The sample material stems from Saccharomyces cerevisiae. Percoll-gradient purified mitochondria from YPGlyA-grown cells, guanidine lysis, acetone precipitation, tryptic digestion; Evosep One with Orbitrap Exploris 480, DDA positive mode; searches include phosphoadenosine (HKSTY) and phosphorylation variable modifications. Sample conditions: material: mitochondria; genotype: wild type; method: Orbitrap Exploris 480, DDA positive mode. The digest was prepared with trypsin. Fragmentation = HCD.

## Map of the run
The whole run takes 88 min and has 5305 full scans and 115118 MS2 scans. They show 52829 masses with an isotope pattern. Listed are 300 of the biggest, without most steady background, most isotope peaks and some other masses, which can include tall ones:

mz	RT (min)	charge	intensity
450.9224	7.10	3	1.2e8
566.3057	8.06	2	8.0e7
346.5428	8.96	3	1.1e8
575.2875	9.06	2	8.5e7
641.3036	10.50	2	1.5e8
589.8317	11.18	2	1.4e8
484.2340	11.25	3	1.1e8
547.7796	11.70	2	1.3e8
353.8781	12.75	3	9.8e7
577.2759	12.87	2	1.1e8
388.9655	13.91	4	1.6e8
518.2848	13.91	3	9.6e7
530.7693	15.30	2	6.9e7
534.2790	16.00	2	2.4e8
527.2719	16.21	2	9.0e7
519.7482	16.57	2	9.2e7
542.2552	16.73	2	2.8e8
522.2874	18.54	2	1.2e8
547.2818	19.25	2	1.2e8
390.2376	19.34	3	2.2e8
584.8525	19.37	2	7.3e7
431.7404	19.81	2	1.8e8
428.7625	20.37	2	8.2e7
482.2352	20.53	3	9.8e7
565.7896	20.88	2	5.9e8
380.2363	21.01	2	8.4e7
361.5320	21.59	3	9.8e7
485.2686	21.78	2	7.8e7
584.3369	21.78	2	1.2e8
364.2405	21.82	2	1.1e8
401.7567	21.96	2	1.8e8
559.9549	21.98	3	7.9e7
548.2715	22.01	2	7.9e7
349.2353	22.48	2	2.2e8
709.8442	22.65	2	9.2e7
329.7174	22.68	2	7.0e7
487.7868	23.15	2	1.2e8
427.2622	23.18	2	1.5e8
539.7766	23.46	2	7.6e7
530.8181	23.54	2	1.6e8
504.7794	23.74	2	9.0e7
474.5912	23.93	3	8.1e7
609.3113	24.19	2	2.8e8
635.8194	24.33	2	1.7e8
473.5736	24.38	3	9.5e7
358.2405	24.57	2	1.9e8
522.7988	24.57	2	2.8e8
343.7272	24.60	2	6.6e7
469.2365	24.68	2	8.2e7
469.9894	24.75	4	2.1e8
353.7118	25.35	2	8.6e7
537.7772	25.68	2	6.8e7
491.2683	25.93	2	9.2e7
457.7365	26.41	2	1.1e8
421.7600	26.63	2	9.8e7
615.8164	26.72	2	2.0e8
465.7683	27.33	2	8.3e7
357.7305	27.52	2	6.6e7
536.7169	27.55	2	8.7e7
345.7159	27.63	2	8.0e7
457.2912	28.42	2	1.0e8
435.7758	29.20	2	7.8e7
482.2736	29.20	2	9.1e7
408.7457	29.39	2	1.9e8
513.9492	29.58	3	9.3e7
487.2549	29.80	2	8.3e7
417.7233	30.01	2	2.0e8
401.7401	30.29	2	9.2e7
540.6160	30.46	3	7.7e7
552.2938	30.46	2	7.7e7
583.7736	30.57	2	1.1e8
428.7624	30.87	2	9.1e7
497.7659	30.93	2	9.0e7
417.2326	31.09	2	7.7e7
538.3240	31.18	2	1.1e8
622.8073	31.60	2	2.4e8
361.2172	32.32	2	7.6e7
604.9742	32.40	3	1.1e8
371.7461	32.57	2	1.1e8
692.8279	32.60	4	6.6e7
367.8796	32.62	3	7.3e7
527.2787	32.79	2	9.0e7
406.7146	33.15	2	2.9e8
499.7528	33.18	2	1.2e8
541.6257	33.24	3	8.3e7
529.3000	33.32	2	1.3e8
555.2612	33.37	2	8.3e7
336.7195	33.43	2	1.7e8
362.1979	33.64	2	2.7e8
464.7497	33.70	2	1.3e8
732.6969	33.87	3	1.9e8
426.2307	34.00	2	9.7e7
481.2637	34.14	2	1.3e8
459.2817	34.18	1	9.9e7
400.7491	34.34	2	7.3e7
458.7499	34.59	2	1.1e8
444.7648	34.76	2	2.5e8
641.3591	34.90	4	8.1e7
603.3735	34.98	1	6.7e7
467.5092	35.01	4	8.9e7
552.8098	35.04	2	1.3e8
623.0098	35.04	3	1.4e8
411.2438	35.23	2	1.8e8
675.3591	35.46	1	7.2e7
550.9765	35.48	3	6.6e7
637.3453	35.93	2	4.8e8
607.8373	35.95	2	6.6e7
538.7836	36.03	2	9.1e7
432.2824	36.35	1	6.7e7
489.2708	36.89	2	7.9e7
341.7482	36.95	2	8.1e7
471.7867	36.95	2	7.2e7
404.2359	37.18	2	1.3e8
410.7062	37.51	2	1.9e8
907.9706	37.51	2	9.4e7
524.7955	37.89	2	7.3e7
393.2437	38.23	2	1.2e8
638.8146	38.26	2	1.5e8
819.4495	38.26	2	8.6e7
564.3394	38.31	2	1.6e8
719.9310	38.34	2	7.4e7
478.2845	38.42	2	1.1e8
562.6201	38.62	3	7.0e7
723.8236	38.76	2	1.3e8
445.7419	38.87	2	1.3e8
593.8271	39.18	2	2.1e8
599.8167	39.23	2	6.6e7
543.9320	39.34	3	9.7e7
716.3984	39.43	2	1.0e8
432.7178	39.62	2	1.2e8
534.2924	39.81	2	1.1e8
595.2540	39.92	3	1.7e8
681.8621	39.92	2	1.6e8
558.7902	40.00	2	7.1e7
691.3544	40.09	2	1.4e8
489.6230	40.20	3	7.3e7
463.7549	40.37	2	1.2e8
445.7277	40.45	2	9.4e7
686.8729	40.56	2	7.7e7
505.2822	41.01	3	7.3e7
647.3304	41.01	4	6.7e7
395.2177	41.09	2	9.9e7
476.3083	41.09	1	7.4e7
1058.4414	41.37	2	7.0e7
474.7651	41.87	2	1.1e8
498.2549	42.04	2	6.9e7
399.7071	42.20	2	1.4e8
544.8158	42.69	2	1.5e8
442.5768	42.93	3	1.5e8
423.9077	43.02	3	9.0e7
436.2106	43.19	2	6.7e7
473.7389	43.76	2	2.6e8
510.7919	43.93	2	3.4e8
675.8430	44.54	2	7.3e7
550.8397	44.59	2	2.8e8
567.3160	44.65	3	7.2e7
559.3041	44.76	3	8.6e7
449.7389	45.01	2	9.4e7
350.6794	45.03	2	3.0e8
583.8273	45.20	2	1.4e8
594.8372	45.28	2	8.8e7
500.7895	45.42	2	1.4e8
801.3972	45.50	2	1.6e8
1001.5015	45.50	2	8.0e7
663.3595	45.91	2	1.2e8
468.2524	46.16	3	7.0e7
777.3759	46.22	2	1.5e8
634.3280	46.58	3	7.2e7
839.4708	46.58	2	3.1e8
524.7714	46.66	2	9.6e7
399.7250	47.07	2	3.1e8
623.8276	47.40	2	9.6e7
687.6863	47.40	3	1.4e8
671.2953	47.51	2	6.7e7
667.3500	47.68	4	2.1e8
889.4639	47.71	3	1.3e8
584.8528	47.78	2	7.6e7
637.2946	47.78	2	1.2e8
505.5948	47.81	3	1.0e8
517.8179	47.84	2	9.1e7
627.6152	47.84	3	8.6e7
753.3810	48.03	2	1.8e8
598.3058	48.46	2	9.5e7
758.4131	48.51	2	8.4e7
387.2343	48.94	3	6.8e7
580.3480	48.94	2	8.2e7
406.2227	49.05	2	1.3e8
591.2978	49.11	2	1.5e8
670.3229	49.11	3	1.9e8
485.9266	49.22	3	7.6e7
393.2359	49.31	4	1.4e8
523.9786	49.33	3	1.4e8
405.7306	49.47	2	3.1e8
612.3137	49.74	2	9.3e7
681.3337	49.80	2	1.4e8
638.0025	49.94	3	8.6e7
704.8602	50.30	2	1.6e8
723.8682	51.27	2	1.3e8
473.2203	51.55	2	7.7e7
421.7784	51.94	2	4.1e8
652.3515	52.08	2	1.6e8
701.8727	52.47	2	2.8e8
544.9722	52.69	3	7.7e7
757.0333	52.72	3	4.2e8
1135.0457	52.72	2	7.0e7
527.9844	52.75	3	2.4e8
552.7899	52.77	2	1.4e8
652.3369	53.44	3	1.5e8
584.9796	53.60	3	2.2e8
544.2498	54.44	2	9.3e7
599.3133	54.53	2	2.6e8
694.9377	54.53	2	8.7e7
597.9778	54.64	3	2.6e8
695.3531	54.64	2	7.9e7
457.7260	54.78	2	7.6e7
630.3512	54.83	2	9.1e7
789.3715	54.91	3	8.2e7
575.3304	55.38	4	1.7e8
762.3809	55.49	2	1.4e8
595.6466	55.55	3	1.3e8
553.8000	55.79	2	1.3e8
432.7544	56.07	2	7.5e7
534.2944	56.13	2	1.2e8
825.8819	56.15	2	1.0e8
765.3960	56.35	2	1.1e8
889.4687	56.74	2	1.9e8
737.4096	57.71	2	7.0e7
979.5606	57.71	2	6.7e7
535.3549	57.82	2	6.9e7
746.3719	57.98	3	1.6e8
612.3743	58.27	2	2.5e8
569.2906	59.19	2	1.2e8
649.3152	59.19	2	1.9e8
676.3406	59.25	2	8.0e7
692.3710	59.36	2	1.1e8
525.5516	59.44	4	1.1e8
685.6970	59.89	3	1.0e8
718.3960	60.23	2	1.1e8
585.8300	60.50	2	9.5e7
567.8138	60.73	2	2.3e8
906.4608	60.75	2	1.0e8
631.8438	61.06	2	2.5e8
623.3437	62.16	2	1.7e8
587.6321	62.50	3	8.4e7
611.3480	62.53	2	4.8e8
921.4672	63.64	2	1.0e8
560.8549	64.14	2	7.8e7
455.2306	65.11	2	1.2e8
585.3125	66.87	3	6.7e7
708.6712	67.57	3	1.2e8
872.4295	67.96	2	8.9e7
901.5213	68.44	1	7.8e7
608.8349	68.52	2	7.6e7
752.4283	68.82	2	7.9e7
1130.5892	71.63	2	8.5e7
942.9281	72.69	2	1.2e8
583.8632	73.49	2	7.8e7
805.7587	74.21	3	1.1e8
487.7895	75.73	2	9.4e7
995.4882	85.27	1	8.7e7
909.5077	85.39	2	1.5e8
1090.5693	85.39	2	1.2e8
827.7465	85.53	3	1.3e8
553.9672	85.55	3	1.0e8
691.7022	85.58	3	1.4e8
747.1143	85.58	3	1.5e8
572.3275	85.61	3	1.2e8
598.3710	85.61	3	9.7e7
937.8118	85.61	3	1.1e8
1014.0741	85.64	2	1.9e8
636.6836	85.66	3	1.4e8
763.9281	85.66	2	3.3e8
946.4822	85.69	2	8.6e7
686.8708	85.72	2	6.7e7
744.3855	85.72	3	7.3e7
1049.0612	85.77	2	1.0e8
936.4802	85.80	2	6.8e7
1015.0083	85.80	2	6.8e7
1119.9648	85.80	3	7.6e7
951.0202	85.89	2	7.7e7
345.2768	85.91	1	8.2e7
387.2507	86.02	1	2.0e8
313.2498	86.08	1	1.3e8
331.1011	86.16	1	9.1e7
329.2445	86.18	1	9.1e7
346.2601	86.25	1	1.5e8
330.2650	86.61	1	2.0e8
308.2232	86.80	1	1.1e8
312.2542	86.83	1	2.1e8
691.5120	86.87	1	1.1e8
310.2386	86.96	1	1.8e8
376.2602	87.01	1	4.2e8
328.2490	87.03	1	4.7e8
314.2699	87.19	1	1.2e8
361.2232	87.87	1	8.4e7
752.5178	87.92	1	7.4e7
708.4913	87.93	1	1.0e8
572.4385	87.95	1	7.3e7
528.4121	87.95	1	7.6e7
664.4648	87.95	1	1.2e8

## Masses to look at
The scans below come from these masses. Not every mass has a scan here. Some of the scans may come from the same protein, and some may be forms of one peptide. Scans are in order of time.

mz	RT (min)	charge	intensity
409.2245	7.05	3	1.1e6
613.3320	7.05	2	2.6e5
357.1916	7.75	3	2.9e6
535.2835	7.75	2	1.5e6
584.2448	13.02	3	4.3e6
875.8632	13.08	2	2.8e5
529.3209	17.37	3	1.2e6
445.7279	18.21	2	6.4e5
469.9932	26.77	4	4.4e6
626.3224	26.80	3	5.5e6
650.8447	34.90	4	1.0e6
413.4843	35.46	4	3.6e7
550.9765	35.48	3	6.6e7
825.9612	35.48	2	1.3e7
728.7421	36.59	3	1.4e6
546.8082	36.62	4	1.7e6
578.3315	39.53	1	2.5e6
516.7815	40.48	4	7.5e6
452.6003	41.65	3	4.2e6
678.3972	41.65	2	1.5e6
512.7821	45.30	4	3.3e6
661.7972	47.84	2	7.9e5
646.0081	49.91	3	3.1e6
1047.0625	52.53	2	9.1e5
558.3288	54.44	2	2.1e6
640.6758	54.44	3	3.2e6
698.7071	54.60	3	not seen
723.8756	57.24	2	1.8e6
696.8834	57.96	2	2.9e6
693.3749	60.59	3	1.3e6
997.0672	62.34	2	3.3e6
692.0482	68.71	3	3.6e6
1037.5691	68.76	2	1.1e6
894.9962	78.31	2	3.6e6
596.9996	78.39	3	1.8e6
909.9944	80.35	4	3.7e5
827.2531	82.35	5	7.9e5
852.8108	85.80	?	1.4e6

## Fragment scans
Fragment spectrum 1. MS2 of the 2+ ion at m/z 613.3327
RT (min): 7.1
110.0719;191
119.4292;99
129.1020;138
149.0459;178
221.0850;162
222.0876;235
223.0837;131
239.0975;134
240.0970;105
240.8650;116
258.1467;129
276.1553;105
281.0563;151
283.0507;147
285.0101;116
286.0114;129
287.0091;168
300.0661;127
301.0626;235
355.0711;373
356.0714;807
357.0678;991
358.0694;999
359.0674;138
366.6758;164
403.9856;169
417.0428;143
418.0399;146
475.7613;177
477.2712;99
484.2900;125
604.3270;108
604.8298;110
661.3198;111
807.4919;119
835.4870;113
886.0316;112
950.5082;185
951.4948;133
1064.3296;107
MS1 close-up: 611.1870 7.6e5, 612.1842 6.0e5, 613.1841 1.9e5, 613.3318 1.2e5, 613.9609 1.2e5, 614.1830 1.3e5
Ions assigned: {"110.0719": "imm(H)", "129.1020": "y1-H2O", "258.1467": "y2-H2O", "276.1553": "y2", "475.7613": "b8++", "484.2900": "b4", "604.3270": "precursor-H2O++", "604.8298": "precursor-H2O++ isotope", "807.4919": "a7", "835.4870": "b7", "950.5082": "b8"}
Likeliest peptide: RVIDHTLDEK - 0.90
From: Succinate dehydrogenase [ubiquinone] flavoprotein subunit, mitochondrial (SDH1, Q00711)

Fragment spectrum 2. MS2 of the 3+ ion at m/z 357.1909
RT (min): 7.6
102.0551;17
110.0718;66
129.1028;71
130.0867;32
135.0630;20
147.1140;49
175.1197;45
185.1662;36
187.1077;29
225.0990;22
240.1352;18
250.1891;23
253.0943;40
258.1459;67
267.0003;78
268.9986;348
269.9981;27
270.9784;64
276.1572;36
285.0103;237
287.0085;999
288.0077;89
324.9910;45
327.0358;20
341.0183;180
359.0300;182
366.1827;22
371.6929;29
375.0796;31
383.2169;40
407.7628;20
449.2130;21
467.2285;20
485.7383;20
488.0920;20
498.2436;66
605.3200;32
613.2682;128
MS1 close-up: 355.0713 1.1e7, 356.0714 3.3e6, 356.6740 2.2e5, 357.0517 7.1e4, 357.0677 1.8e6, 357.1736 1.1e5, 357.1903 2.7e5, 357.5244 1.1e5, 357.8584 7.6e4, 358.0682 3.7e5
Ions assigned: {"102.0551": "imm(E)", "110.0718": "imm(H)", "129.1028": "y1-H2O", "130.0867": "y1-NH3", "147.1140": "y1", "185.1662": "a2", "258.1459": "y2-H2O", "276.1572": "y2", "371.6929": "y6++", "605.3200": "y5"}
Likeliest peptide: VIDHTLDEK - 0.90
From: Succinate dehydrogenase [ubiquinone] flavoprotein subunit, mitochondrial (SDH1, Q00711)

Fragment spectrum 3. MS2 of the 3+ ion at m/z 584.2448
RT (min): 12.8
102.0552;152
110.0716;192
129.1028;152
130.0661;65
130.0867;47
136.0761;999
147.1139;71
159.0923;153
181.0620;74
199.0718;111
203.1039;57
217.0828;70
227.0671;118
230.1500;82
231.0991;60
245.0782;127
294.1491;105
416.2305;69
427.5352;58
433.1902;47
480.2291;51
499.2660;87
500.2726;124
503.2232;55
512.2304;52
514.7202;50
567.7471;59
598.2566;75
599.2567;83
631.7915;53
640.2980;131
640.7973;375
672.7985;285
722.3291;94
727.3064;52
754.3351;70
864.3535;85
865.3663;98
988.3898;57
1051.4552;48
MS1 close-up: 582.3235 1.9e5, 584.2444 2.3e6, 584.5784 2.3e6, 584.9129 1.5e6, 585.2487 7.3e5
Ions assigned: {"102.0552": "a1", "110.0716": "imm(H)", "129.1028": "y1-H2O", "130.0867": "y1-NH3", "136.0761": "imm(Y)", "147.1139": "y1", "159.0923": "imm(W)", "217.0828": "a2", "227.0671": "b2-H2O", "230.1500": "y2-CH4SO", "245.0782": "b2", "294.1491": "y2", "416.2305": "y3-CH4SO", "480.2291": "y3", "598.2566": "int(PNRDD)"}
Likeliest peptide: EDYPNRDDEHWM(ox)K - 0.90
From: Succinate dehydrogenase [ubiquinone] flavoprotein subunit, mitochondrial (SDH1, Q00711)

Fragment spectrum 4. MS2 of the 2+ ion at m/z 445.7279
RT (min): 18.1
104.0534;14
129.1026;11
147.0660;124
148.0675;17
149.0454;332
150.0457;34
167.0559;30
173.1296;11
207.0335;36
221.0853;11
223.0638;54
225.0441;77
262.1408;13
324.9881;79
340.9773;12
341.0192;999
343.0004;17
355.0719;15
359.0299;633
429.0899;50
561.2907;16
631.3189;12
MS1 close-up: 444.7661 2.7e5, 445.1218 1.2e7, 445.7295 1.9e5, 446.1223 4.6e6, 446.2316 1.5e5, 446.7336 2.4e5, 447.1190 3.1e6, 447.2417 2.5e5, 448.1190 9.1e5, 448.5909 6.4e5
Ions assigned: {"129.1026": "y1-H2O", "262.1408": "y2", "561.2907": "y5"}
Likeliest peptide: ESIAN(deam)LDK - 0.50; alternatively other - 0.50
From: Succinate dehydrogenase [ubiquinone] flavoprotein subunit, mitochondrial (SDH1, Q00711) (or a close relative), if the peptide is right

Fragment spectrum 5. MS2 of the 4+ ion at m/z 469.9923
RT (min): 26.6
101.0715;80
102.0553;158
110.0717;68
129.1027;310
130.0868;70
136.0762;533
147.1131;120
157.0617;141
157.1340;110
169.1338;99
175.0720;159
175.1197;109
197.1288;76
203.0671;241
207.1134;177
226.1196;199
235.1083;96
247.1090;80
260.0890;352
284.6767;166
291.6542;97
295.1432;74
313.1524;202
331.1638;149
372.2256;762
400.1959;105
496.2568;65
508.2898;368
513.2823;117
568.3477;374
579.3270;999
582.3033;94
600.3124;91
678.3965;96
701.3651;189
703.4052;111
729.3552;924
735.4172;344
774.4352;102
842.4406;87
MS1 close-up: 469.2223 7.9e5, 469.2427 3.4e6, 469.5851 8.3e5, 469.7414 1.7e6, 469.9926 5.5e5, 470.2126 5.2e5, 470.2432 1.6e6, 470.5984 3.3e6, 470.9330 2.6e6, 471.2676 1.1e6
Ions assigned: {"101.0715": "imm(Q)", "110.0717": "imm(H)", "129.1027": "y1-H2O", "130.0868": "y1-NH3", "147.1131": "y1", "496.2568": "b5"}
Likeliest peptide: SHTVAAQGGINAALGNMHK - 0.60; alternatively other - 0.40
From: Succinate dehydrogenase [ubiquinone] flavoprotein subunit, mitochondrial (SDH1, Q00711), if the peptide is right
Apparently also in the isolation window: RENLSEIPVPQK/3 at m/z 470.60, with y3 372.2256, b3 400.1959, y5 568.3477, b5 600.3124, b6 729.3552, b7 842.4406

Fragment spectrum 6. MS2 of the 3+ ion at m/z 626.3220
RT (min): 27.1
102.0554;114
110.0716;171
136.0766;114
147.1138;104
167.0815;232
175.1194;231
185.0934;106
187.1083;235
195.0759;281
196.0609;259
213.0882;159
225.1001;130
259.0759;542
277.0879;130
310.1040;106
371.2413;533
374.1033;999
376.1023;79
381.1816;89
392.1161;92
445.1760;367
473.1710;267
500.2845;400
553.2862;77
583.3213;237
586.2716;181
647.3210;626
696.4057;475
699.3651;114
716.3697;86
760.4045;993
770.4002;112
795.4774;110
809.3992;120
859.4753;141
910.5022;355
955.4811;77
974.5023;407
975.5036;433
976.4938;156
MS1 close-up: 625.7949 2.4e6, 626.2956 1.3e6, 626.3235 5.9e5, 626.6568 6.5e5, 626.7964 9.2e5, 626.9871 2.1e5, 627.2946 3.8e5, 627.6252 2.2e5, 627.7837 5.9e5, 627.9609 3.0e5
Ions assigned: {"110.0716": "imm(H)", "147.1138": "y1", "225.1001": "b2", "586.2716": "y5", "647.3210": "y13-NH3++", "699.3651": "y6", "770.4002": "y7", "809.3992": "b9", "955.4811": "y9"}
Likeliest peptide: SHTVAAQGGINAALGNMHK - 0.90
From: Succinate dehydrogenase [ubiquinone] flavoprotein subunit, mitochondrial (SDH1, Q00711)
Apparently also in the isolation window: EM(ox)DVLM(ox)EPVR/2 at m/z 625.79, with y1 175.1194, b2 277.0879, y3 371.2413, b3 392.1161, y4 500.2845, y6 760.4045, y7 859.4753, y8 974.5023

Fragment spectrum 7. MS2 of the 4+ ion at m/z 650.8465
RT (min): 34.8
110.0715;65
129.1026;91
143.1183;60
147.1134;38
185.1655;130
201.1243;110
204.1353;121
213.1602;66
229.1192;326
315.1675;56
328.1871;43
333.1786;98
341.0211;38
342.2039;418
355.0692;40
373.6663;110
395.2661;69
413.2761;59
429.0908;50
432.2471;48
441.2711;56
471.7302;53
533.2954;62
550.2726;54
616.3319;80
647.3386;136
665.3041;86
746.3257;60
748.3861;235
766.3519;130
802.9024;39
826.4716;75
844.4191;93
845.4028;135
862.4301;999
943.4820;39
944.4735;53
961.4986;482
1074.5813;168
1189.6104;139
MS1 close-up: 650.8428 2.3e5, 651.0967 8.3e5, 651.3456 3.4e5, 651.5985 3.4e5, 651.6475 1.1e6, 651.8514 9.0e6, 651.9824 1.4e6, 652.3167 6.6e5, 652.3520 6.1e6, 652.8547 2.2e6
Ions assigned: {"110.0715": "imm(H)", "129.1026": "y1-H2O", "143.1183": "a2", "147.1134": "y1", "204.1353": "y2", "432.2471": "y4", "616.3319": "y6", "826.4716": "y8"}
Likeliest peptide: AVAHTVADTLQPGLPHKPLPSDLGK plus a calcium ion in place of two protons (+37.947 Da), site not determined - 0.40; alternatively other - 0.60
From: Succinate dehydrogenase [ubiquinone] flavoprotein subunit, mitochondrial (SDH1, Q00711), if the peptide is right

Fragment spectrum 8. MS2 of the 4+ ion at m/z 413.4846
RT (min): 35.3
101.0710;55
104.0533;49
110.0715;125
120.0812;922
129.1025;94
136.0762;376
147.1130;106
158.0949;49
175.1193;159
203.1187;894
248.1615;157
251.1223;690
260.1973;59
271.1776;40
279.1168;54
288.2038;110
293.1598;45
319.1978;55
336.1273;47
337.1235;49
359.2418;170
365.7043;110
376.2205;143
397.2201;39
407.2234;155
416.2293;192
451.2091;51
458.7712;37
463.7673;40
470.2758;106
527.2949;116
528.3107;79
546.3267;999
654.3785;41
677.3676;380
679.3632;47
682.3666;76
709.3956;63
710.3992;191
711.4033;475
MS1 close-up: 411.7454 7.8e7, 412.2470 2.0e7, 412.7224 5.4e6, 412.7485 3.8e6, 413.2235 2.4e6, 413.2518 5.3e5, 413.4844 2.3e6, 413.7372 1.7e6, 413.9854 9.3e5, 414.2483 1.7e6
Ions assigned: {"101.0710": "imm(Q)", "110.0715": "imm(H)", "136.0762": "imm(Y)", "158.0949": "y1-NH3", "175.1193": "y1", "271.1776": "y2-NH3", "288.2038": "y2", "359.2418": "y3", "365.7043": "b7++", "407.2234": "b8-H2O++", "416.2293": "b8++", "463.7673": "b9-H2O++", "470.2758": "y4-NH3", "527.2949": "y5-NH3", "682.3666": "b13++"}
Likeliest peptide: TGHALLHTLYGQALR - 0.90
From: Succinate dehydrogenase [ubiquinone] flavoprotein subunit, mitochondrial (SDH1, Q00711)

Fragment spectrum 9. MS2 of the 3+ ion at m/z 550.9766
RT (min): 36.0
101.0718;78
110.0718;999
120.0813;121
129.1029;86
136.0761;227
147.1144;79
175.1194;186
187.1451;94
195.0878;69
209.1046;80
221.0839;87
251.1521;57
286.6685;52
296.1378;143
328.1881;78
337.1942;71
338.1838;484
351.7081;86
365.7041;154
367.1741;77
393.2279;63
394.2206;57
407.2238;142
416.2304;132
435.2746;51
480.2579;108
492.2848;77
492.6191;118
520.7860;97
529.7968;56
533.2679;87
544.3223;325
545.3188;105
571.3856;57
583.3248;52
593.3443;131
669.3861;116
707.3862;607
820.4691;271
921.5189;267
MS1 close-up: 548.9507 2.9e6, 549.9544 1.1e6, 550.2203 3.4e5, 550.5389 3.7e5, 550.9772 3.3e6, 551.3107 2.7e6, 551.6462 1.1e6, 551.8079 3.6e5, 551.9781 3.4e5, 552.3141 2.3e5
The same neutral mass as scan 8, at another charge. Recurring here: that scan's b7++, b8++ and y1.
Ions assigned: {"101.0718": "imm(Q)", "110.0718": "imm(H)", "136.0761": "imm(Y)", "175.1194": "y1", "195.0878": "int(GH)", "209.1046": "int(HA)", "251.1521": "int(LH)", "296.1378": "b3", "365.7041": "b7++", "367.1741": "b4", "407.2238": "b8-H2O++", "416.2304": "b8++", "435.2746": "int(HALL)", "480.2579": "b5", "520.7860": "y9-H2O++", "529.7968": "y9++", "544.3223": "y5", "593.3443": "b6", "669.3861": "y12-H2O++", "707.3862": "y6", "820.4691": "y7", "921.5189": "y8"}
Likeliest peptide: TGHALLHTLYGQALR - 0.99
From: Succinate dehydrogenase [ubiquinone] flavoprotein subunit, mitochondrial (SDH1, Q00711)

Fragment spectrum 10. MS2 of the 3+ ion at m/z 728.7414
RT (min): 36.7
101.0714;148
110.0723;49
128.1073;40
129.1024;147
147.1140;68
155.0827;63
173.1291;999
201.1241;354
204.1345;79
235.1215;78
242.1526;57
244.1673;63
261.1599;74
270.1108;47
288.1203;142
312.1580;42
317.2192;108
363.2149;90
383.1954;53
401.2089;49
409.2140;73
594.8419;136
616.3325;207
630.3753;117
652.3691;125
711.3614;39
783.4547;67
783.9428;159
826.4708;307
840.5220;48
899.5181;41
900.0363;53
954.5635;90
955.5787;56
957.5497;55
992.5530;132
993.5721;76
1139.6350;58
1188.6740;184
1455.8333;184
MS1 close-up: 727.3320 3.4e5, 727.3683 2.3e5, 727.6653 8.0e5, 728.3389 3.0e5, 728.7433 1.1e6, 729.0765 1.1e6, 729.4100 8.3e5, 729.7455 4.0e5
Ions assigned: {"101.0714": "imm(Q)", "110.0723": "imm(H)", "129.1024": "y1-H2O", "147.1140": "y1", "155.0827": "int(PG)", "173.1291": "a2", "201.1241": "b2", "204.1345": "y2", "235.1215": "int(PH)", "242.1526": "int(LQ)", "244.1673": "a3", "270.1108": "int(ADT-H2O)", "288.1203": "int(ADT)", "317.2192": "y3", "363.2149": "int(PHK)", "594.8419": "y11++", "616.3325": "y6", "630.3753": "int(PGLPHK)", "783.9428": "y15-NH3++", "826.4708": "y8", "899.5181": "y17++", "954.5635": "y9", "992.5530": "y19++", "1188.6740": "y11", "1455.8333": "y14"}
Likeliest peptide: TVADTLQPGLPHKPLPSDLGK - 0.99
From: Succinate dehydrogenase [ubiquinone] flavoprotein subunit, mitochondrial (SDH1, Q00711)

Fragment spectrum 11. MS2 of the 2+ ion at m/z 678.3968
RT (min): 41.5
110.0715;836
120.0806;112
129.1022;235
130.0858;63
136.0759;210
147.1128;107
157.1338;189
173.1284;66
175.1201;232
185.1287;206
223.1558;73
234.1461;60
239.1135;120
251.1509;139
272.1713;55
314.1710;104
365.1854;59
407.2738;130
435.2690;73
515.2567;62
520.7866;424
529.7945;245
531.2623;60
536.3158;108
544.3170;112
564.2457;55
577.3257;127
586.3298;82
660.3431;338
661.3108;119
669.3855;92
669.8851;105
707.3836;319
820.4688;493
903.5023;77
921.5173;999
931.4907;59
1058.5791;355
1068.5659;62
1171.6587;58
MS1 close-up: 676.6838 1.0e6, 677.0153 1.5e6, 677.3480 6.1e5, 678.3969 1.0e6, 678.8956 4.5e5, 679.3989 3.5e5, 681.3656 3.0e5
Relative to scan 9, the neutral mass is about 295.13 Da lighter. Recurring here: that scan's y1, y5, y6, y7, y8 and y9++. Moved by the same mass: scan 9's b5 to 185.1287 (b2 here).
Ions assigned: {"110.0715": "imm(H)", "136.0759": "imm(Y)", "157.1338": "a2", "175.1201": "y1", "185.1287": "b2", "223.1558": "int(LH-CO)", "239.1135": "int(HT)", "251.1509": "int(LH)", "407.2738": "a4", "435.2690": "b4", "520.7866": "y9-H2O++", "529.7945": "y9++", "536.3158": "b5", "544.3170": "y5", "577.3257": "y10-H2O++", "586.3298": "y10++", "669.3855": "precursor-H2O++", "669.8851": "precursor-NH3++", "707.3836": "y6", "820.4688": "y7", "903.5023": "y8-H2O", "921.5173": "y8", "1058.5791": "y9", "1068.5659": "b10", "1171.6587": "y10"}
Likeliest peptide: ALLHTLYGQALR - 0.99
From: Succinate dehydrogenase [ubiquinone] flavoprotein subunit, mitochondrial (SDH1, Q00711)

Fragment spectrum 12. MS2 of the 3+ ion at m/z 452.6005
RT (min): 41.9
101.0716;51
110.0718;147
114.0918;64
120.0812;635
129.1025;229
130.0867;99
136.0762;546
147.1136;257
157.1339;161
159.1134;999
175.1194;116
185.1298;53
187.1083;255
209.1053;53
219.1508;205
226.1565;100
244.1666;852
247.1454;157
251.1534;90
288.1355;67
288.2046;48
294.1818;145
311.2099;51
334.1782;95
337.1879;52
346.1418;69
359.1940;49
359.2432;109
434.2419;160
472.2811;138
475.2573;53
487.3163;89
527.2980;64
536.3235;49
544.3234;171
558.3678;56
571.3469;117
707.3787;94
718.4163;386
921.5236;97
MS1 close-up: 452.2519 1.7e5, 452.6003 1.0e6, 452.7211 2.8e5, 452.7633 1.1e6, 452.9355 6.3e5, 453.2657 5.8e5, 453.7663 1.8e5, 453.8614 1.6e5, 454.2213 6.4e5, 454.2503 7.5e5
Same neutral mass as scan 11, in a different charge state and at about the same time. Recurring here: scan 11's b2, b5, y1, y5 and y8.
Ions assigned: {"101.0716": "imm(Q)", "110.0718": "imm(H)", "136.0762": "imm(Y)", "157.1339": "a2", "175.1194": "y1", "185.1298": "b2", "288.2046": "y2", "334.1782": "int(LYG)", "359.2432": "y3", "527.2980": "y5-NH3", "536.3235": "b5", "544.3234": "y5", "921.5236": "y8"}
Likeliest peptide: ALLHTLYGQALR - 0.98
From: Succinate dehydrogenase [ubiquinone] flavoprotein subunit, mitochondrial (SDH1, Q00711)

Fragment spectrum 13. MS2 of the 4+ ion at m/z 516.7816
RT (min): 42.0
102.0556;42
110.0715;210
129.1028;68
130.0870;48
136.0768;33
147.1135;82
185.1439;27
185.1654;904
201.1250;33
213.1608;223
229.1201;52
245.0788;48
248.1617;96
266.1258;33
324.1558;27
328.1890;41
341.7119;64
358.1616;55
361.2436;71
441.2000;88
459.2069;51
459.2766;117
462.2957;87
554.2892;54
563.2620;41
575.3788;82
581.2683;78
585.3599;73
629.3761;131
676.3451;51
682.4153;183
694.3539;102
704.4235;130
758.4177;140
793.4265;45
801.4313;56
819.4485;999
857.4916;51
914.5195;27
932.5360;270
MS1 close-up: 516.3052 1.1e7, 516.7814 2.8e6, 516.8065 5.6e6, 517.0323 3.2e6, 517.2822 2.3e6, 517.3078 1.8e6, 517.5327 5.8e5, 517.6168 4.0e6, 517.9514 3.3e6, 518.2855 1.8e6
Ions assigned: {"102.0556": "imm(E)", "110.0715": "imm(H)", "129.1028": "y1-H2O", "130.0870": "y1-NH3", "136.0768": "imm(Y)", "147.1135": "y1", "341.7119": "y6++", "585.3599": "y5", "682.4153": "y6"}
Likeliest peptide: KDHM(ox)YLQLSHLPPEVLK - 0.60; alternatively other - 0.40
From: Succinate dehydrogenase [ubiquinone] flavoprotein subunit, mitochondrial (SDH1, Q00711), if the peptide is right
Apparently also in the isolation window: VLDELTLTK/2 at m/z 516.30, with b2 213.1608, y2 248.1617, b3 328.1890, y3 361.2436, y4 462.2957, y5 575.3788, y6 704.4235, y7 819.4485, y8 932.5360

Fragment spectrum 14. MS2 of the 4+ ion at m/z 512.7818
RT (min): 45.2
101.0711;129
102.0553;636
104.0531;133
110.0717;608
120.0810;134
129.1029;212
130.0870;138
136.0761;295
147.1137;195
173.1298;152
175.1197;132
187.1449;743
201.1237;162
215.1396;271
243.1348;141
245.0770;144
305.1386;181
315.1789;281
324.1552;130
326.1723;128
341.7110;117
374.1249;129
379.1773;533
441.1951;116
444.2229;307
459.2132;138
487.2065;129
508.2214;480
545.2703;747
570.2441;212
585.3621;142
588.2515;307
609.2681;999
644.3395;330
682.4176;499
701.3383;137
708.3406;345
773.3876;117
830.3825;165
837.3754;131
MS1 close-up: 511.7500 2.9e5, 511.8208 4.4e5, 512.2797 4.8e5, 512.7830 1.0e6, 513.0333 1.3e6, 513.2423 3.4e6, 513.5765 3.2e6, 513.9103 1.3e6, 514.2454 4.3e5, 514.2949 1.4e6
Ions assigned: {"101.0711": "imm(Q)", "102.0553": "imm(E)", "104.0531": "imm(M)", "110.0717": "imm(H)", "129.1029": "y1-H2O", "130.0870": "y1-NH3", "136.0761": "imm(Y)", "147.1137": "y1", "341.7110": "y6++", "585.3621": "y5", "682.4176": "y6"}
Likeliest peptide: KDHMYLQLSHLPPEVLK - 0.60; alternatively other - 0.40
From: Succinate dehydrogenase [ubiquinone] flavoprotein subunit, mitochondrial (SDH1, Q00711), if the peptide is right

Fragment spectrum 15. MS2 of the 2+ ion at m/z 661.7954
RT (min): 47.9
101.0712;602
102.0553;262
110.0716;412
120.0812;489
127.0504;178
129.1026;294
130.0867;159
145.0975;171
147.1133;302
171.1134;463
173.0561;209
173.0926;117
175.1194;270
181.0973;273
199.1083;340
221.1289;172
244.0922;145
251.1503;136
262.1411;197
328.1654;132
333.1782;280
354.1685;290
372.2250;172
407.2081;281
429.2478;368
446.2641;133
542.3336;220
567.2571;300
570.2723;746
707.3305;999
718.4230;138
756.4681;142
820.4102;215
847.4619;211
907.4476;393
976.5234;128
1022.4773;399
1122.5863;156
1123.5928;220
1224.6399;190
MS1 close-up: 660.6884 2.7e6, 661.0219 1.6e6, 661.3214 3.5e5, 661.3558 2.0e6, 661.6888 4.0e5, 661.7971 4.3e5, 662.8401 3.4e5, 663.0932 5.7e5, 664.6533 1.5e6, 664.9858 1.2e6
Ions assigned: {"101.0712": "imm(Q)", "110.0716": "imm(H)", "173.0561": "b2", "175.1194": "y1", "354.1685": "y5++", "407.2081": "y3", "567.2571": "y9-NH3++", "570.2723": "y4", "707.3305": "y5", "820.4102": "y6", "907.4476": "y7", "1022.4773": "y8"}
Likeliest peptide: GDQDSIHYMTR - 0.99
From: Succinate dehydrogenase [ubiquinone] flavoprotein subunit, mitochondrial (SDH1, Q00711)

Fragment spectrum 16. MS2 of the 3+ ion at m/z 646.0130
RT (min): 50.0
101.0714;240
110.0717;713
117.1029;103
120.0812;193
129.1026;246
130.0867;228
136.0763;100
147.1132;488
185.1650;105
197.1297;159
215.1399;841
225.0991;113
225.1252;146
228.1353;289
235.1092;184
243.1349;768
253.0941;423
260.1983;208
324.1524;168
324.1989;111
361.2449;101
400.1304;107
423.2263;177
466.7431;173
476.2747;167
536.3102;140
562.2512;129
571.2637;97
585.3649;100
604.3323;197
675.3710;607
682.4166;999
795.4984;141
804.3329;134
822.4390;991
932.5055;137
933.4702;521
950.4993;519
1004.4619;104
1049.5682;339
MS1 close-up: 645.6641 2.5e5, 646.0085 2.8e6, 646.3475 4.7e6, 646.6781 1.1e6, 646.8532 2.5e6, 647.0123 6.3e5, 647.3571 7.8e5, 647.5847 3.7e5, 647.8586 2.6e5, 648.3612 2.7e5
Ions assigned: {"101.0714": "imm(Q)", "110.0717": "imm(H)", "129.1026": "y1-H2O", "130.0867": "y1-NH3", "136.0763": "imm(Y)", "147.1132": "y1", "225.0991": "a2", "253.0941": "b2", "260.1983": "y2", "400.1304": "b3", "423.2263": "int(PPEV)", "536.3102": "int(PPEVL)", "562.2512": "b9-H2O++", "571.2637": "b9++", "585.3649": "y5", "682.4166": "y6", "795.4984": "y7", "804.3329": "b6", "1004.4619": "b8"}
Likeliest peptide: DHM(ox)YLQLSHLPPEVLK - 0.90
From: Succinate dehydrogenase [ubiquinone] flavoprotein subunit, mitochondrial (SDH1, Q00711)

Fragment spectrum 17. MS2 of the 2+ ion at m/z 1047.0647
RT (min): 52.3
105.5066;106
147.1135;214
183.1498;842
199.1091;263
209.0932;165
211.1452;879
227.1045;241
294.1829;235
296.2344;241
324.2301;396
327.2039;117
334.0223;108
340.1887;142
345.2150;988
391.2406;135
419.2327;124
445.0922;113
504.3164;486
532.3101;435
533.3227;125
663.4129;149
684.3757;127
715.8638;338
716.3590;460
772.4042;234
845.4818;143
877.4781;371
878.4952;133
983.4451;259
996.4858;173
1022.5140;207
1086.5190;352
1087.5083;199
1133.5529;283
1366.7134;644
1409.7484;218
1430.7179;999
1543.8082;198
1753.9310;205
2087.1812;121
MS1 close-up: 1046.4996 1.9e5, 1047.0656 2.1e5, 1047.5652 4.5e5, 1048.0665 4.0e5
Ions assigned: {"147.1135": "y1", "183.1498": "int(PI-CO)", "199.1091": "a2", "209.0932": "b2-H2O", "211.1452": "int(PI)", "227.1045": "b2", "324.2301": "int(IPI)", "327.2039": "y3-H2O", "340.1887": "b3", "345.2150": "y3", "419.2327": "b4-H2O", "532.3101": "b5-H2O", "663.4129": "b6", "715.8638": "y13++", "716.3590": "y13++ isotope", "772.4042": "y14++", "877.4781": "y16++", "996.4858": "y9", "1133.5529": "y10", "1366.7134": "y13-CH4SO", "1430.7179": "y13", "1543.8082": "y14", "1753.9310": "y16"}
Likeliest peptide: EPIPIIPTVHYNM(ox)GGIPTK - 0.90
From: Succinate dehydrogenase [ubiquinone] flavoprotein subunit, mitochondrial (SDH1, Q00711)

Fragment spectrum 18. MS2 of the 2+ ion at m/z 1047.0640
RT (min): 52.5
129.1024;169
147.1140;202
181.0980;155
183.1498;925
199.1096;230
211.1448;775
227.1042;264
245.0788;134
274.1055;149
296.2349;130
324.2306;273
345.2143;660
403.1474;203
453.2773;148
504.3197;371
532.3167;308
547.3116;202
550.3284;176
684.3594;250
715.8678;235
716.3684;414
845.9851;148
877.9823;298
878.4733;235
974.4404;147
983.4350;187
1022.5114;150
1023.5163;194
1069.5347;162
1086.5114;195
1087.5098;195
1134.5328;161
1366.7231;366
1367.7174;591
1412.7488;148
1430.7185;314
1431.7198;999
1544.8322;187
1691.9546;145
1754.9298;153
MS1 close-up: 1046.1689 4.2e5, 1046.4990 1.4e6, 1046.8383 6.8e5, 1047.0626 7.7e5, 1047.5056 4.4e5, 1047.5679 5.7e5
The same precursor as scan 17 and at about the same time. Recurring here: scan 17's b2, y1, y3, y13 and y13++.
Ions assigned: {"129.1024": "y1-H2O", "147.1140": "y1", "199.1096": "a2", "227.1042": "b2", "324.2306": "int(IPI)", "345.2143": "y3", "532.3167": "b5-H2O", "550.3284": "b5", "715.8678": "y13++", "1366.7231": "y13-CH4SO", "1367.7174": "y13-CH4SO isotope", "1430.7185": "y13"}
Likeliest peptide: EPIPIIPTVHYNM(ox)GGIPTK - 0.90
From: Succinate dehydrogenase [ubiquinone] flavoprotein subunit, mitochondrial (SDH1, Q00711)

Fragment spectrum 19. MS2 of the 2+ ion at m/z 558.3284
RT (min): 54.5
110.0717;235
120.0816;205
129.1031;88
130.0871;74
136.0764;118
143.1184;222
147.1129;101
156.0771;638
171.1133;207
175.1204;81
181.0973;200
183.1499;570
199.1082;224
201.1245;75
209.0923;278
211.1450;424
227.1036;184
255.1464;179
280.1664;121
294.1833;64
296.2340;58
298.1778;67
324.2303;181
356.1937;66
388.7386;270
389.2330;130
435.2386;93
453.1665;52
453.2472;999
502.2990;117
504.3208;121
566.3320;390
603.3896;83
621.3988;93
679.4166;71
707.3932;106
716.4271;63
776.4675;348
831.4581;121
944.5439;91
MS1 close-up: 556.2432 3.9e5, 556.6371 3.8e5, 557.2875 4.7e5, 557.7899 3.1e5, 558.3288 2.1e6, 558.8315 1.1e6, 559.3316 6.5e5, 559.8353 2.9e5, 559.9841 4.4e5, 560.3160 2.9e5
Relative to scan 17, this peptide measures about 977.47 Da lighter. Recurring here: scan 17's b2. Moved by the same mass, divided by the ion's charge: scan 17's y10 to 156.0771 (y1 here), y13 to 453.2472 (y4 here), y14 to 566.3320 (y5 here), y16 to 776.4675 (y7 here), y16++ to 388.7386 (y7++ here).
Ions assigned: {"110.0717": "imm(H)", "156.0771": "y1", "183.1499": "int(PI-CO)", "199.1082": "a2", "201.1245": "int(TV)", "209.0923": "b2-H2O", "211.1450": "int(PI)", "227.1036": "b2", "255.1464": "y2", "280.1664": "int(PTV-H2O)", "298.1778": "int(PTV)", "324.2303": "int(IPI)", "356.1937": "y3", "388.7386": "y7++", "435.2386": "y4-H2O", "453.2472": "y4", "566.3320": "y5", "621.3988": "int(PIIPTV)", "679.4166": "y6", "776.4675": "y7"}
Likeliest peptide: EPIPIIPTVH - 0.99
From: Succinate dehydrogenase [ubiquinone] flavoprotein subunit, mitochondrial (SDH1, Q00711)

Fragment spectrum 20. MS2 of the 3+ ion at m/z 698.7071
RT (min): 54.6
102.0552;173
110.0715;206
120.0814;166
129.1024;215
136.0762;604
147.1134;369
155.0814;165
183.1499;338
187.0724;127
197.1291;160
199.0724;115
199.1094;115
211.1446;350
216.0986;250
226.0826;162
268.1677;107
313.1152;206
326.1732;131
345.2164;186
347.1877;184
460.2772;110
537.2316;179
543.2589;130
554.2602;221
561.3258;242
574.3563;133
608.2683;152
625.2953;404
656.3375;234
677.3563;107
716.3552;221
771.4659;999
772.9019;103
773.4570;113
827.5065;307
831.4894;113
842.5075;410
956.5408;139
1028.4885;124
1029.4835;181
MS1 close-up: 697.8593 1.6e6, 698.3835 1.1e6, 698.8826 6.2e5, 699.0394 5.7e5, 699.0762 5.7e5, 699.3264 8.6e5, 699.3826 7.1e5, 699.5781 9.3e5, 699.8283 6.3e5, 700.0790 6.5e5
Ions assigned: nothing assigned
Likeliest peptide: no reliable match

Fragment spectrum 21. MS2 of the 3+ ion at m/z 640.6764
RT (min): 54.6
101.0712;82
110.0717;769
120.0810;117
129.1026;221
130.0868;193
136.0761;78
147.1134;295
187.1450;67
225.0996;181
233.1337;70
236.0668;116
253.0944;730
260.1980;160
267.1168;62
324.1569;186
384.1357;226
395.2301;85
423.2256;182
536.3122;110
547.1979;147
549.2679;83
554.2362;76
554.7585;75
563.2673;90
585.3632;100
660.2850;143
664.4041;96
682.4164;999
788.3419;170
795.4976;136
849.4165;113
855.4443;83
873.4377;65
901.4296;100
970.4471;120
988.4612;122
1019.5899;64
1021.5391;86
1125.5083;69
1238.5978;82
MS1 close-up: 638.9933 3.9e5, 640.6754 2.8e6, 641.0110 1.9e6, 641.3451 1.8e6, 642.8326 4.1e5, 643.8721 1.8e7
Against scan 16, the neutral mass is about 16.01 Da lighter. Shared peaks include scan 16's b2, y1, y2, y5, y6 and y7. Shifted by that mass, divided by the ion's charge: scan 16's b8 to 988.4612, b9++ to 563.2673.
Ions assigned: {"101.0712": "imm(Q)", "110.0717": "imm(H)", "129.1026": "y1-H2O", "130.0868": "y1-NH3", "136.0761": "imm(Y)", "147.1134": "y1", "225.0996": "a2", "253.0944": "b2", "260.1980": "y2", "324.1569": "int(PPE)", "384.1357": "b3", "423.2256": "int(PPEV)", "536.3122": "int(PPEVL)", "547.1979": "b4", "563.2673": "b9++", "585.3632": "y5", "660.2850": "b5", "664.4041": "y6-H2O", "682.4164": "y6", "788.3419": "b6", "795.4976": "y7", "873.4377": "a7", "901.4296": "b7", "970.4471": "b8-H2O", "988.4612": "b8", "1019.5899": "y9", "1125.5083": "b9", "1238.5978": "b10"}
Likeliest peptide: DHMYLQLSHLPPEVLK - 0.99
From: Succinate dehydrogenase [ubiquinone] flavoprotein subunit, mitochondrial (SDH1, Q00711)

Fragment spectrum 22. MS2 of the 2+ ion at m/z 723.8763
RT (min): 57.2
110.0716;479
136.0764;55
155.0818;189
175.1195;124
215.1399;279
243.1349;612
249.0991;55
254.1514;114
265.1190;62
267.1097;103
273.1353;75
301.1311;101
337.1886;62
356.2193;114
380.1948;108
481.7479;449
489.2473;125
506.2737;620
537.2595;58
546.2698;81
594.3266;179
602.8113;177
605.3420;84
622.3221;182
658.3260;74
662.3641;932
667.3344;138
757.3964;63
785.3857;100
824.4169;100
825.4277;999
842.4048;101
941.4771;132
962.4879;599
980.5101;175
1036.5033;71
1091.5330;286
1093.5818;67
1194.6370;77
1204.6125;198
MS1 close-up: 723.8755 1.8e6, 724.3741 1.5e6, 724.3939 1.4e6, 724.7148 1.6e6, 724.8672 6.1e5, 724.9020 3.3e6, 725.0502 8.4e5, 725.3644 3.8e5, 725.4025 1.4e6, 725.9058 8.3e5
Ions assigned: {"110.0716": "imm(H)", "136.0764": "imm(Y)", "175.1195": "y1", "215.1399": "a2", "243.1349": "b2", "249.0991": "int(EH-H2O)", "254.1514": "int(GVP)", "267.1097": "int(EH)", "273.1353": "int(HY-CO)", "301.1311": "int(HY)", "356.2193": "b3", "380.1948": "int(LEH)", "481.7479": "y8++", "489.2473": "y4-NH3", "506.2737": "y4", "537.2595": "y9-H2O++", "546.2698": "y9++", "594.3266": "a5", "602.8113": "y10++", "605.3420": "y5", "622.3221": "b5", "658.3260": "y11-H2O++", "662.3641": "y6", "667.3344": "y11++", "785.3857": "b6", "825.4277": "y7", "842.4048": "b7", "941.4771": "b8", "962.4879": "y8", "1091.5330": "y9", "1204.6125": "y10"}
Likeliest peptide: IELEHYGVPFSR - 0.99
From: Succinate dehydrogenase [ubiquinone] flavoprotein subunit, mitochondrial (SDH1, Q00711)

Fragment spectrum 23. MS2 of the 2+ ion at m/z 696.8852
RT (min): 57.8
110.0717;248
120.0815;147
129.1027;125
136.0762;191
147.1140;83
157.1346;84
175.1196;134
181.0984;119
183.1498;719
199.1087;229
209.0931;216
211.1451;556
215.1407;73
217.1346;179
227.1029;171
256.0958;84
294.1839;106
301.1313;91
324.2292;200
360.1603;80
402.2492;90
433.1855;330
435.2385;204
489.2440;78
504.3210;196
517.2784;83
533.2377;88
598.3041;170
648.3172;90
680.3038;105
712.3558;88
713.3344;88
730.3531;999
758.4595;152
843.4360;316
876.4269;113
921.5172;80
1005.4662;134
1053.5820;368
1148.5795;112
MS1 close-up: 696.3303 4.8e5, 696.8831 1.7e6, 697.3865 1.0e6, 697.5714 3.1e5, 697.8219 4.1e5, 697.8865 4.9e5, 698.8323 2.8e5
Relative to scan 19, this peptide measures about 277.11 Da heavier. The peaks in common include that scan's b2. Moved by the same mass: that scan's y1 to 433.1855 (y3 here), y4 to 730.3531 (y6 here), y5 to 843.4360 (y7 here), y7 to 1053.5820 (y9 here).
Ions assigned: {"110.0717": "imm(H)", "136.0762": "imm(Y)", "183.1498": "int(PI-CO)", "199.1087": "a2", "209.0931": "b2-H2O", "211.1451": "int(PI)", "227.1029": "b2", "301.1313": "int(HY)", "324.2292": "int(IPI)", "433.1855": "y3", "435.2385": "int(PTVH)", "713.3344": "y6-NH3", "730.3531": "y6", "843.4360": "y7", "1053.5820": "y9"}
Likeliest peptide: EPIPIIPTVHYN - 0.85; alternatively other - 0.15
From: Succinate dehydrogenase [ubiquinone] flavoprotein subunit, mitochondrial (SDH1, Q00711)

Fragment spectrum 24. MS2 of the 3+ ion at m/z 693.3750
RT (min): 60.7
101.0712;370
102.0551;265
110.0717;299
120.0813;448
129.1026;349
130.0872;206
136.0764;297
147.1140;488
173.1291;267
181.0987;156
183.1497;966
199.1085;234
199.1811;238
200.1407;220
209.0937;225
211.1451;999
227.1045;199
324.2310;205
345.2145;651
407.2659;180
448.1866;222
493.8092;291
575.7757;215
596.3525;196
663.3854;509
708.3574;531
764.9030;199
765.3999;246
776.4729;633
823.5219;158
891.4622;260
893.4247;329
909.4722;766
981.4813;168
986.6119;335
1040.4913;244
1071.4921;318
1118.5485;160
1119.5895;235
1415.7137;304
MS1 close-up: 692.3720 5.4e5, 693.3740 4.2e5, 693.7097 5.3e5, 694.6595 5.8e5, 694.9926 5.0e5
Relative to scan 18, this peptide measures about 15.01 Da lighter. The peaks in common include that scan's b2, y1 and y3. Moved by the same mass, divided by the ion's charge: that scan's y13 to 1415.7137, y13++ to 708.3574.
Ions assigned: {"102.0551": "a1", "110.0717": "imm(H)", "129.1026": "y1-H2O", "130.0872": "y1-NH3", "136.0764": "imm(Y)", "147.1140": "y1", "199.1085": "a2", "209.0937": "b2-H2O", "227.1045": "b2", "324.2310": "int(IPI)", "345.2145": "y3", "708.3574": "y13++", "764.9030": "y14++", "765.3999": "y14++ isotope", "981.4813": "y9", "1118.5485": "y10", "1415.7137": "y13"}
Likeliest peptide: EPIPIIPTVHYN(deam)MGGIPTK - 0.75; alternatively other - 0.25
From: Succinate dehydrogenase [ubiquinone] flavoprotein subunit, mitochondrial (SDH1, Q00711), if the peptide is right

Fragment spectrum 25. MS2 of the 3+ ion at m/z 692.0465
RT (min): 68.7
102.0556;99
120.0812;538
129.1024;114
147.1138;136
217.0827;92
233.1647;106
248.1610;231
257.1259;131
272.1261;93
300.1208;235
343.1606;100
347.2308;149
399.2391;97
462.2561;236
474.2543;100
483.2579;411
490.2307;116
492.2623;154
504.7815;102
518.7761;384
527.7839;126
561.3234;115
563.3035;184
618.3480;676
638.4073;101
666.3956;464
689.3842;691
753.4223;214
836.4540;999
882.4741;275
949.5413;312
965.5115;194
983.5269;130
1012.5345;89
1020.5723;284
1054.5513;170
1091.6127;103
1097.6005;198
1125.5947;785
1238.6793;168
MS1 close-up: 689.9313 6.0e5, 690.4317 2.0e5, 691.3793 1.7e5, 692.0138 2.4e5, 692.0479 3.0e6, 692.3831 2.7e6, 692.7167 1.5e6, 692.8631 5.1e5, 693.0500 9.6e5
Ions assigned: {"102.0556": "a1", "120.0812": "imm(F)", "129.1024": "y1-H2O", "147.1138": "y1", "217.0827": "int(SE)", "248.1610": "y2", "272.1261": "int(GVD)", "343.1606": "int(AGVD)", "347.2308": "y3", "399.2391": "b3", "462.2561": "y4", "483.2579": "b9-H2O++", "492.2623": "b9++", "518.7761": "b10-H2O++", "527.7839": "b10++", "561.3234": "y5", "563.3035": "b11++", "618.3480": "y6", "666.3956": "b6", "689.3842": "y7", "753.4223": "b7", "836.4540": "y8", "882.4741": "b8", "949.5413": "y9", "965.5115": "b9-H2O", "983.5269": "b9", "1020.5723": "y10", "1054.5513": "b10", "1091.6127": "y11", "1097.6005": "a11", "1125.5947": "b11", "1238.6793": "b12"}
Likeliest peptide: ERLPGISETAAIFAGVDVTK - 0.99
From: Succinate dehydrogenase [ubiquinone] flavoprotein subunit, mitochondrial (SDH1, Q00711)

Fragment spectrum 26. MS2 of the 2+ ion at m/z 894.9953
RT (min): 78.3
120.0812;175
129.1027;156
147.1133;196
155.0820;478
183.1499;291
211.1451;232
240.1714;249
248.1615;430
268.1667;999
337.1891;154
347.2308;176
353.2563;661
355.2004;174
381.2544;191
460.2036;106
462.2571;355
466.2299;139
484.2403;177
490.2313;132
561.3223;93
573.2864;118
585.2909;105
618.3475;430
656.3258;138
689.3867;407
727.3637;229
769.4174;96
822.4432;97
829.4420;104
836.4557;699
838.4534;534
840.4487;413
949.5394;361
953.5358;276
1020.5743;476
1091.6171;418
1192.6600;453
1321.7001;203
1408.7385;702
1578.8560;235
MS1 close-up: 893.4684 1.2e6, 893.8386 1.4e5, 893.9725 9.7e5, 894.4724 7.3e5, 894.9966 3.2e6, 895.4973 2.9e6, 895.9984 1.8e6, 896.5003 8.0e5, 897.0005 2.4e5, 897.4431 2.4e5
Relative to scan 25, the neutral mass is about 285.14 Da lighter. Shared peaks include scan 25's y4, y5, y6, y7, y8, y9, y10 and y11. Moved by the same mass: that scan's b6 to 381.2544 (b4 here), b10 to 769.4174 (b8 here), b11 to 840.4487 (b9 here), b12 to 953.5358 (b10 here).
Ions assigned: {"120.0812": "imm(F)", "129.1027": "y1-H2O", "147.1133": "y1", "155.0820": "int(PG)", "183.1499": "a2", "211.1451": "b2", "240.1714": "a3", "248.1615": "y2", "268.1667": "b3", "347.2308": "y3", "353.2563": "a4", "355.2004": "int(PGIS)", "381.2544": "b4", "462.2571": "y4", "484.2403": "int(PGISE)", "561.3223": "y5", "585.2909": "int(PGISET)", "618.3475": "y6", "689.3867": "y7", "769.4174": "b8", "822.4432": "b9-H2O", "829.4420": "y17-H2O++", "836.4557": "y8", "838.4534": "y17++", "840.4487": "b9", "949.5394": "y9", "953.5358": "b10", "1020.5743": "y10", "1091.6171": "y11", "1192.6600": "y12", "1321.7001": "y13", "1408.7385": "y14", "1578.8560": "y16"}
Likeliest peptide: LPGISETAAIFAGVDVTK - 0.99
From: Succinate dehydrogenase [ubiquinone] flavoprotein subunit, mitochondrial (SDH1, Q00711)

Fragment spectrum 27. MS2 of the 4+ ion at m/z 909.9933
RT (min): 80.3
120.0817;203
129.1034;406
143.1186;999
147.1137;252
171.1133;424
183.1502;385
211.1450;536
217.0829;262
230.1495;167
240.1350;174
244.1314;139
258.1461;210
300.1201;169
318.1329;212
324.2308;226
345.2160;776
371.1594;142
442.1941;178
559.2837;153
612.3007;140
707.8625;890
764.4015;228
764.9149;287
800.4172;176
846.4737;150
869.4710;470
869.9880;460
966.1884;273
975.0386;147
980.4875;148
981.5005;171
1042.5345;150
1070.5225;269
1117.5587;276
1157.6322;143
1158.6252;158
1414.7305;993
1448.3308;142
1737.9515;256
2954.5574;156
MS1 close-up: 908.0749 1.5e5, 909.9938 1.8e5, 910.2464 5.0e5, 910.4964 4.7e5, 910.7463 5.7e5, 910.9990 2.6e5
Ions assigned: {"120.0817": "imm(F)", "129.1034": "y1-H2O", "143.1186": "a2", "147.1137": "y1", "171.1133": "b2", "183.1502": "int(PI-CO)", "211.1450": "int(PI)", "217.0829": "int(SE)", "230.1495": "a3", "240.1350": "b3-H2O", "244.1314": "int(TAA)", "258.1461": "b3", "300.1201": "int(SET-H2O)", "318.1329": "int(SET)", "324.2308": "int(IPI)", "345.2160": "y3", "559.2837": "y10++", "612.3007": "b7-H2O", "707.8625": "y13++", "764.4015": "y14++", "800.4172": "y8-NH3", "869.4710": "y16++", "980.4875": "y9", "1117.5587": "y10", "1414.7305": "y13", "1737.9515": "y16"}
Likeliest peptide: GISETAAIFAGVDVTKEPIPIIPTVHYNMGGIPTK - 0.90
From: Succinate dehydrogenase [ubiquinone] flavoprotein subunit, mitochondrial (SDH1, Q00711)

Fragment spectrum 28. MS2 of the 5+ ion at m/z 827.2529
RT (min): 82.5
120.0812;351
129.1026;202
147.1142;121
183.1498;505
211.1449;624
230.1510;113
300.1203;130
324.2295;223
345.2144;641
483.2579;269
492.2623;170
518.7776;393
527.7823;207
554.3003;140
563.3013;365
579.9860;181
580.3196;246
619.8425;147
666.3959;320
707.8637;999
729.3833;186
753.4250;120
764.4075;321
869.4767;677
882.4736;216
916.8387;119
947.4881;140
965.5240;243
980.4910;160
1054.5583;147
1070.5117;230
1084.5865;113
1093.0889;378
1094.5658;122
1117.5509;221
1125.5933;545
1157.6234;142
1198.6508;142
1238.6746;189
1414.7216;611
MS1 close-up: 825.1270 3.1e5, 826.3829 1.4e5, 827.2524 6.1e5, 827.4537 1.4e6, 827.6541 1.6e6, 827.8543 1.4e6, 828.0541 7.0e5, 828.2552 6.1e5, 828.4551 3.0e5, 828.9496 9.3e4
Against scan 27, this peptide measures about 495.28 Da heavier. Shared peaks include that scan's y1, y3, y9, y10, y13, y13++, y14++ and y16++. Shifted by that mass: scan 27's b2 to 666.3959 (b6 here), b3 to 753.4250 (b7 here).
Ions assigned: {"120.0812": "imm(F)", "129.1026": "y1-H2O", "147.1142": "y1", "183.1498": "int(LP-CO)", "211.1449": "int(LP)", "230.1510": "y2-H2O", "324.2295": "int(IPI)", "345.2144": "y3", "483.2579": "b9-H2O++", "492.2623": "b9++", "518.7776": "b10-H2O++", "527.7823": "b10++", "554.3003": "b11-H2O++", "563.3013": "b11++", "579.9860": "y16+++", "580.3196": "y16+++ isotope", "619.8425": "b12++", "666.3959": "b6", "707.8637": "y13++", "753.4250": "b7", "764.4075": "y14++", "869.4767": "y16++", "882.4736": "b8", "965.5240": "y27+++", "980.4910": "y9", "1054.5583": "b10", "1093.0889": "b21++", "1117.5509": "y10", "1125.5933": "b11", "1238.6746": "b12", "1414.7216": "y13"}
Likeliest peptide: ERLPGISETAAIFAGVDVTKEPIPIIPTVHYNMGGIPTK - 0.90
From: Succinate dehydrogenase [ubiquinone] flavoprotein subunit, mitochondrial (SDH1, Q00711)

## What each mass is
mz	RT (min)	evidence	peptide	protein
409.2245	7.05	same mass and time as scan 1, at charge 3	RVIDHTLDEK	SDH1
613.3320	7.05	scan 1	RVIDHTLDEK	SDH1
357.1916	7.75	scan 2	VIDHTLDEK	SDH1
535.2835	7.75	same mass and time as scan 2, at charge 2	VIDHTLDEK	SDH1
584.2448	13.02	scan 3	EDYPNRDDEHWM(ox)K	SDH1
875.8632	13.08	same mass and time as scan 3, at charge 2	EDYPNRDDEHWM(ox)K	SDH1
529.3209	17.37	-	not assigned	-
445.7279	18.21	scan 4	ESIAN(deam)LDK (only a guess)	SDH1 (or a close relative), if the peptide is right
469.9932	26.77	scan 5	SHTVAAQGGINAALGNMHK (uncertain)	SDH1, if the peptide is right
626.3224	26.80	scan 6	SHTVAAQGGINAALGNMHK	SDH1
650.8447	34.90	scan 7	AVAHTVADTLQPGLPHKPLPSDLGK + a calcium ion in place of two protons (+37.947 Da) (site open) (only a guess)	SDH1, if the peptide is right
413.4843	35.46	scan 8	TGHALLHTLYGQALR	SDH1
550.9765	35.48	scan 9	TGHALLHTLYGQALR	SDH1
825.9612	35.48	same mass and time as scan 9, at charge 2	TGHALLHTLYGQALR	SDH1
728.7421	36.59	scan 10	TVADTLQPGLPHKPLPSDLGK	SDH1
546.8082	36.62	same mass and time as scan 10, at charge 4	TVADTLQPGLPHKPLPSDLGK	SDH1
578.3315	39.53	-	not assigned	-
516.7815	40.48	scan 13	KDHM(ox)YLQLSHLPPEVLK (uncertain)	SDH1, if the peptide is right
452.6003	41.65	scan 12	ALLHTLYGQALR	SDH1
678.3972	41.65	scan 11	ALLHTLYGQALR	SDH1
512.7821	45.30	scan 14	KDHMYLQLSHLPPEVLK (uncertain)	SDH1, if the peptide is right
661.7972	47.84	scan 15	GDQDSIHYMTR	SDH1
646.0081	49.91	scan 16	DHM(ox)YLQLSHLPPEVLK	SDH1
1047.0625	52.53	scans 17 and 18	EPIPIIPTVHYNM(ox)GGIPTK	SDH1
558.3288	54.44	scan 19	EPIPIIPTVH	SDH1
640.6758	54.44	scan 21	DHMYLQLSHLPPEVLK	SDH1
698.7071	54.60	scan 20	not assigned	-
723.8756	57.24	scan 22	IELEHYGVPFSR	SDH1
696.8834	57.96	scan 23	EPIPIIPTVHYN	SDH1
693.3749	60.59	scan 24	EPIPIIPTVHYN(deam)MGGIPTK (uncertain)	SDH1, if the peptide is right
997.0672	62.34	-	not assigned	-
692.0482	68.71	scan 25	ERLPGISETAAIFAGVDVTK	SDH1
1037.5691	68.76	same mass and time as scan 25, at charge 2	ERLPGISETAAIFAGVDVTK	SDH1
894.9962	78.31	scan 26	LPGISETAAIFAGVDVTK	SDH1
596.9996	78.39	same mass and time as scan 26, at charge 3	LPGISETAAIFAGVDVTK	SDH1
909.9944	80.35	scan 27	GISETAAIFAGVDVTKEPIPIIPTVHYNMGGIPTK	SDH1
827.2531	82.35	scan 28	ERLPGISETAAIFAGVDVTKEPIPIIPTVHYNMGGIPTK	SDH1
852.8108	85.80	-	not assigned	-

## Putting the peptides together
- Scans 1, 2, 3, 6, 8, 9, 10, 11, 12, 15, 16, 17, 18, 19, 21, 22, 23, 25, 26, 27 and 28: 17 peptides of Succinate dehydrogenase [ubiquinone] flavoprotein subunit, mitochondrial (SDH1, Q00711). These scans cover residues 89-107, 125-135, 142-153, 187-201, 353-407, 463-483, 588-600 and 619-628 of its 640 residues. Scans 4, 5, 7, 13, 14 and 24 may belong here too.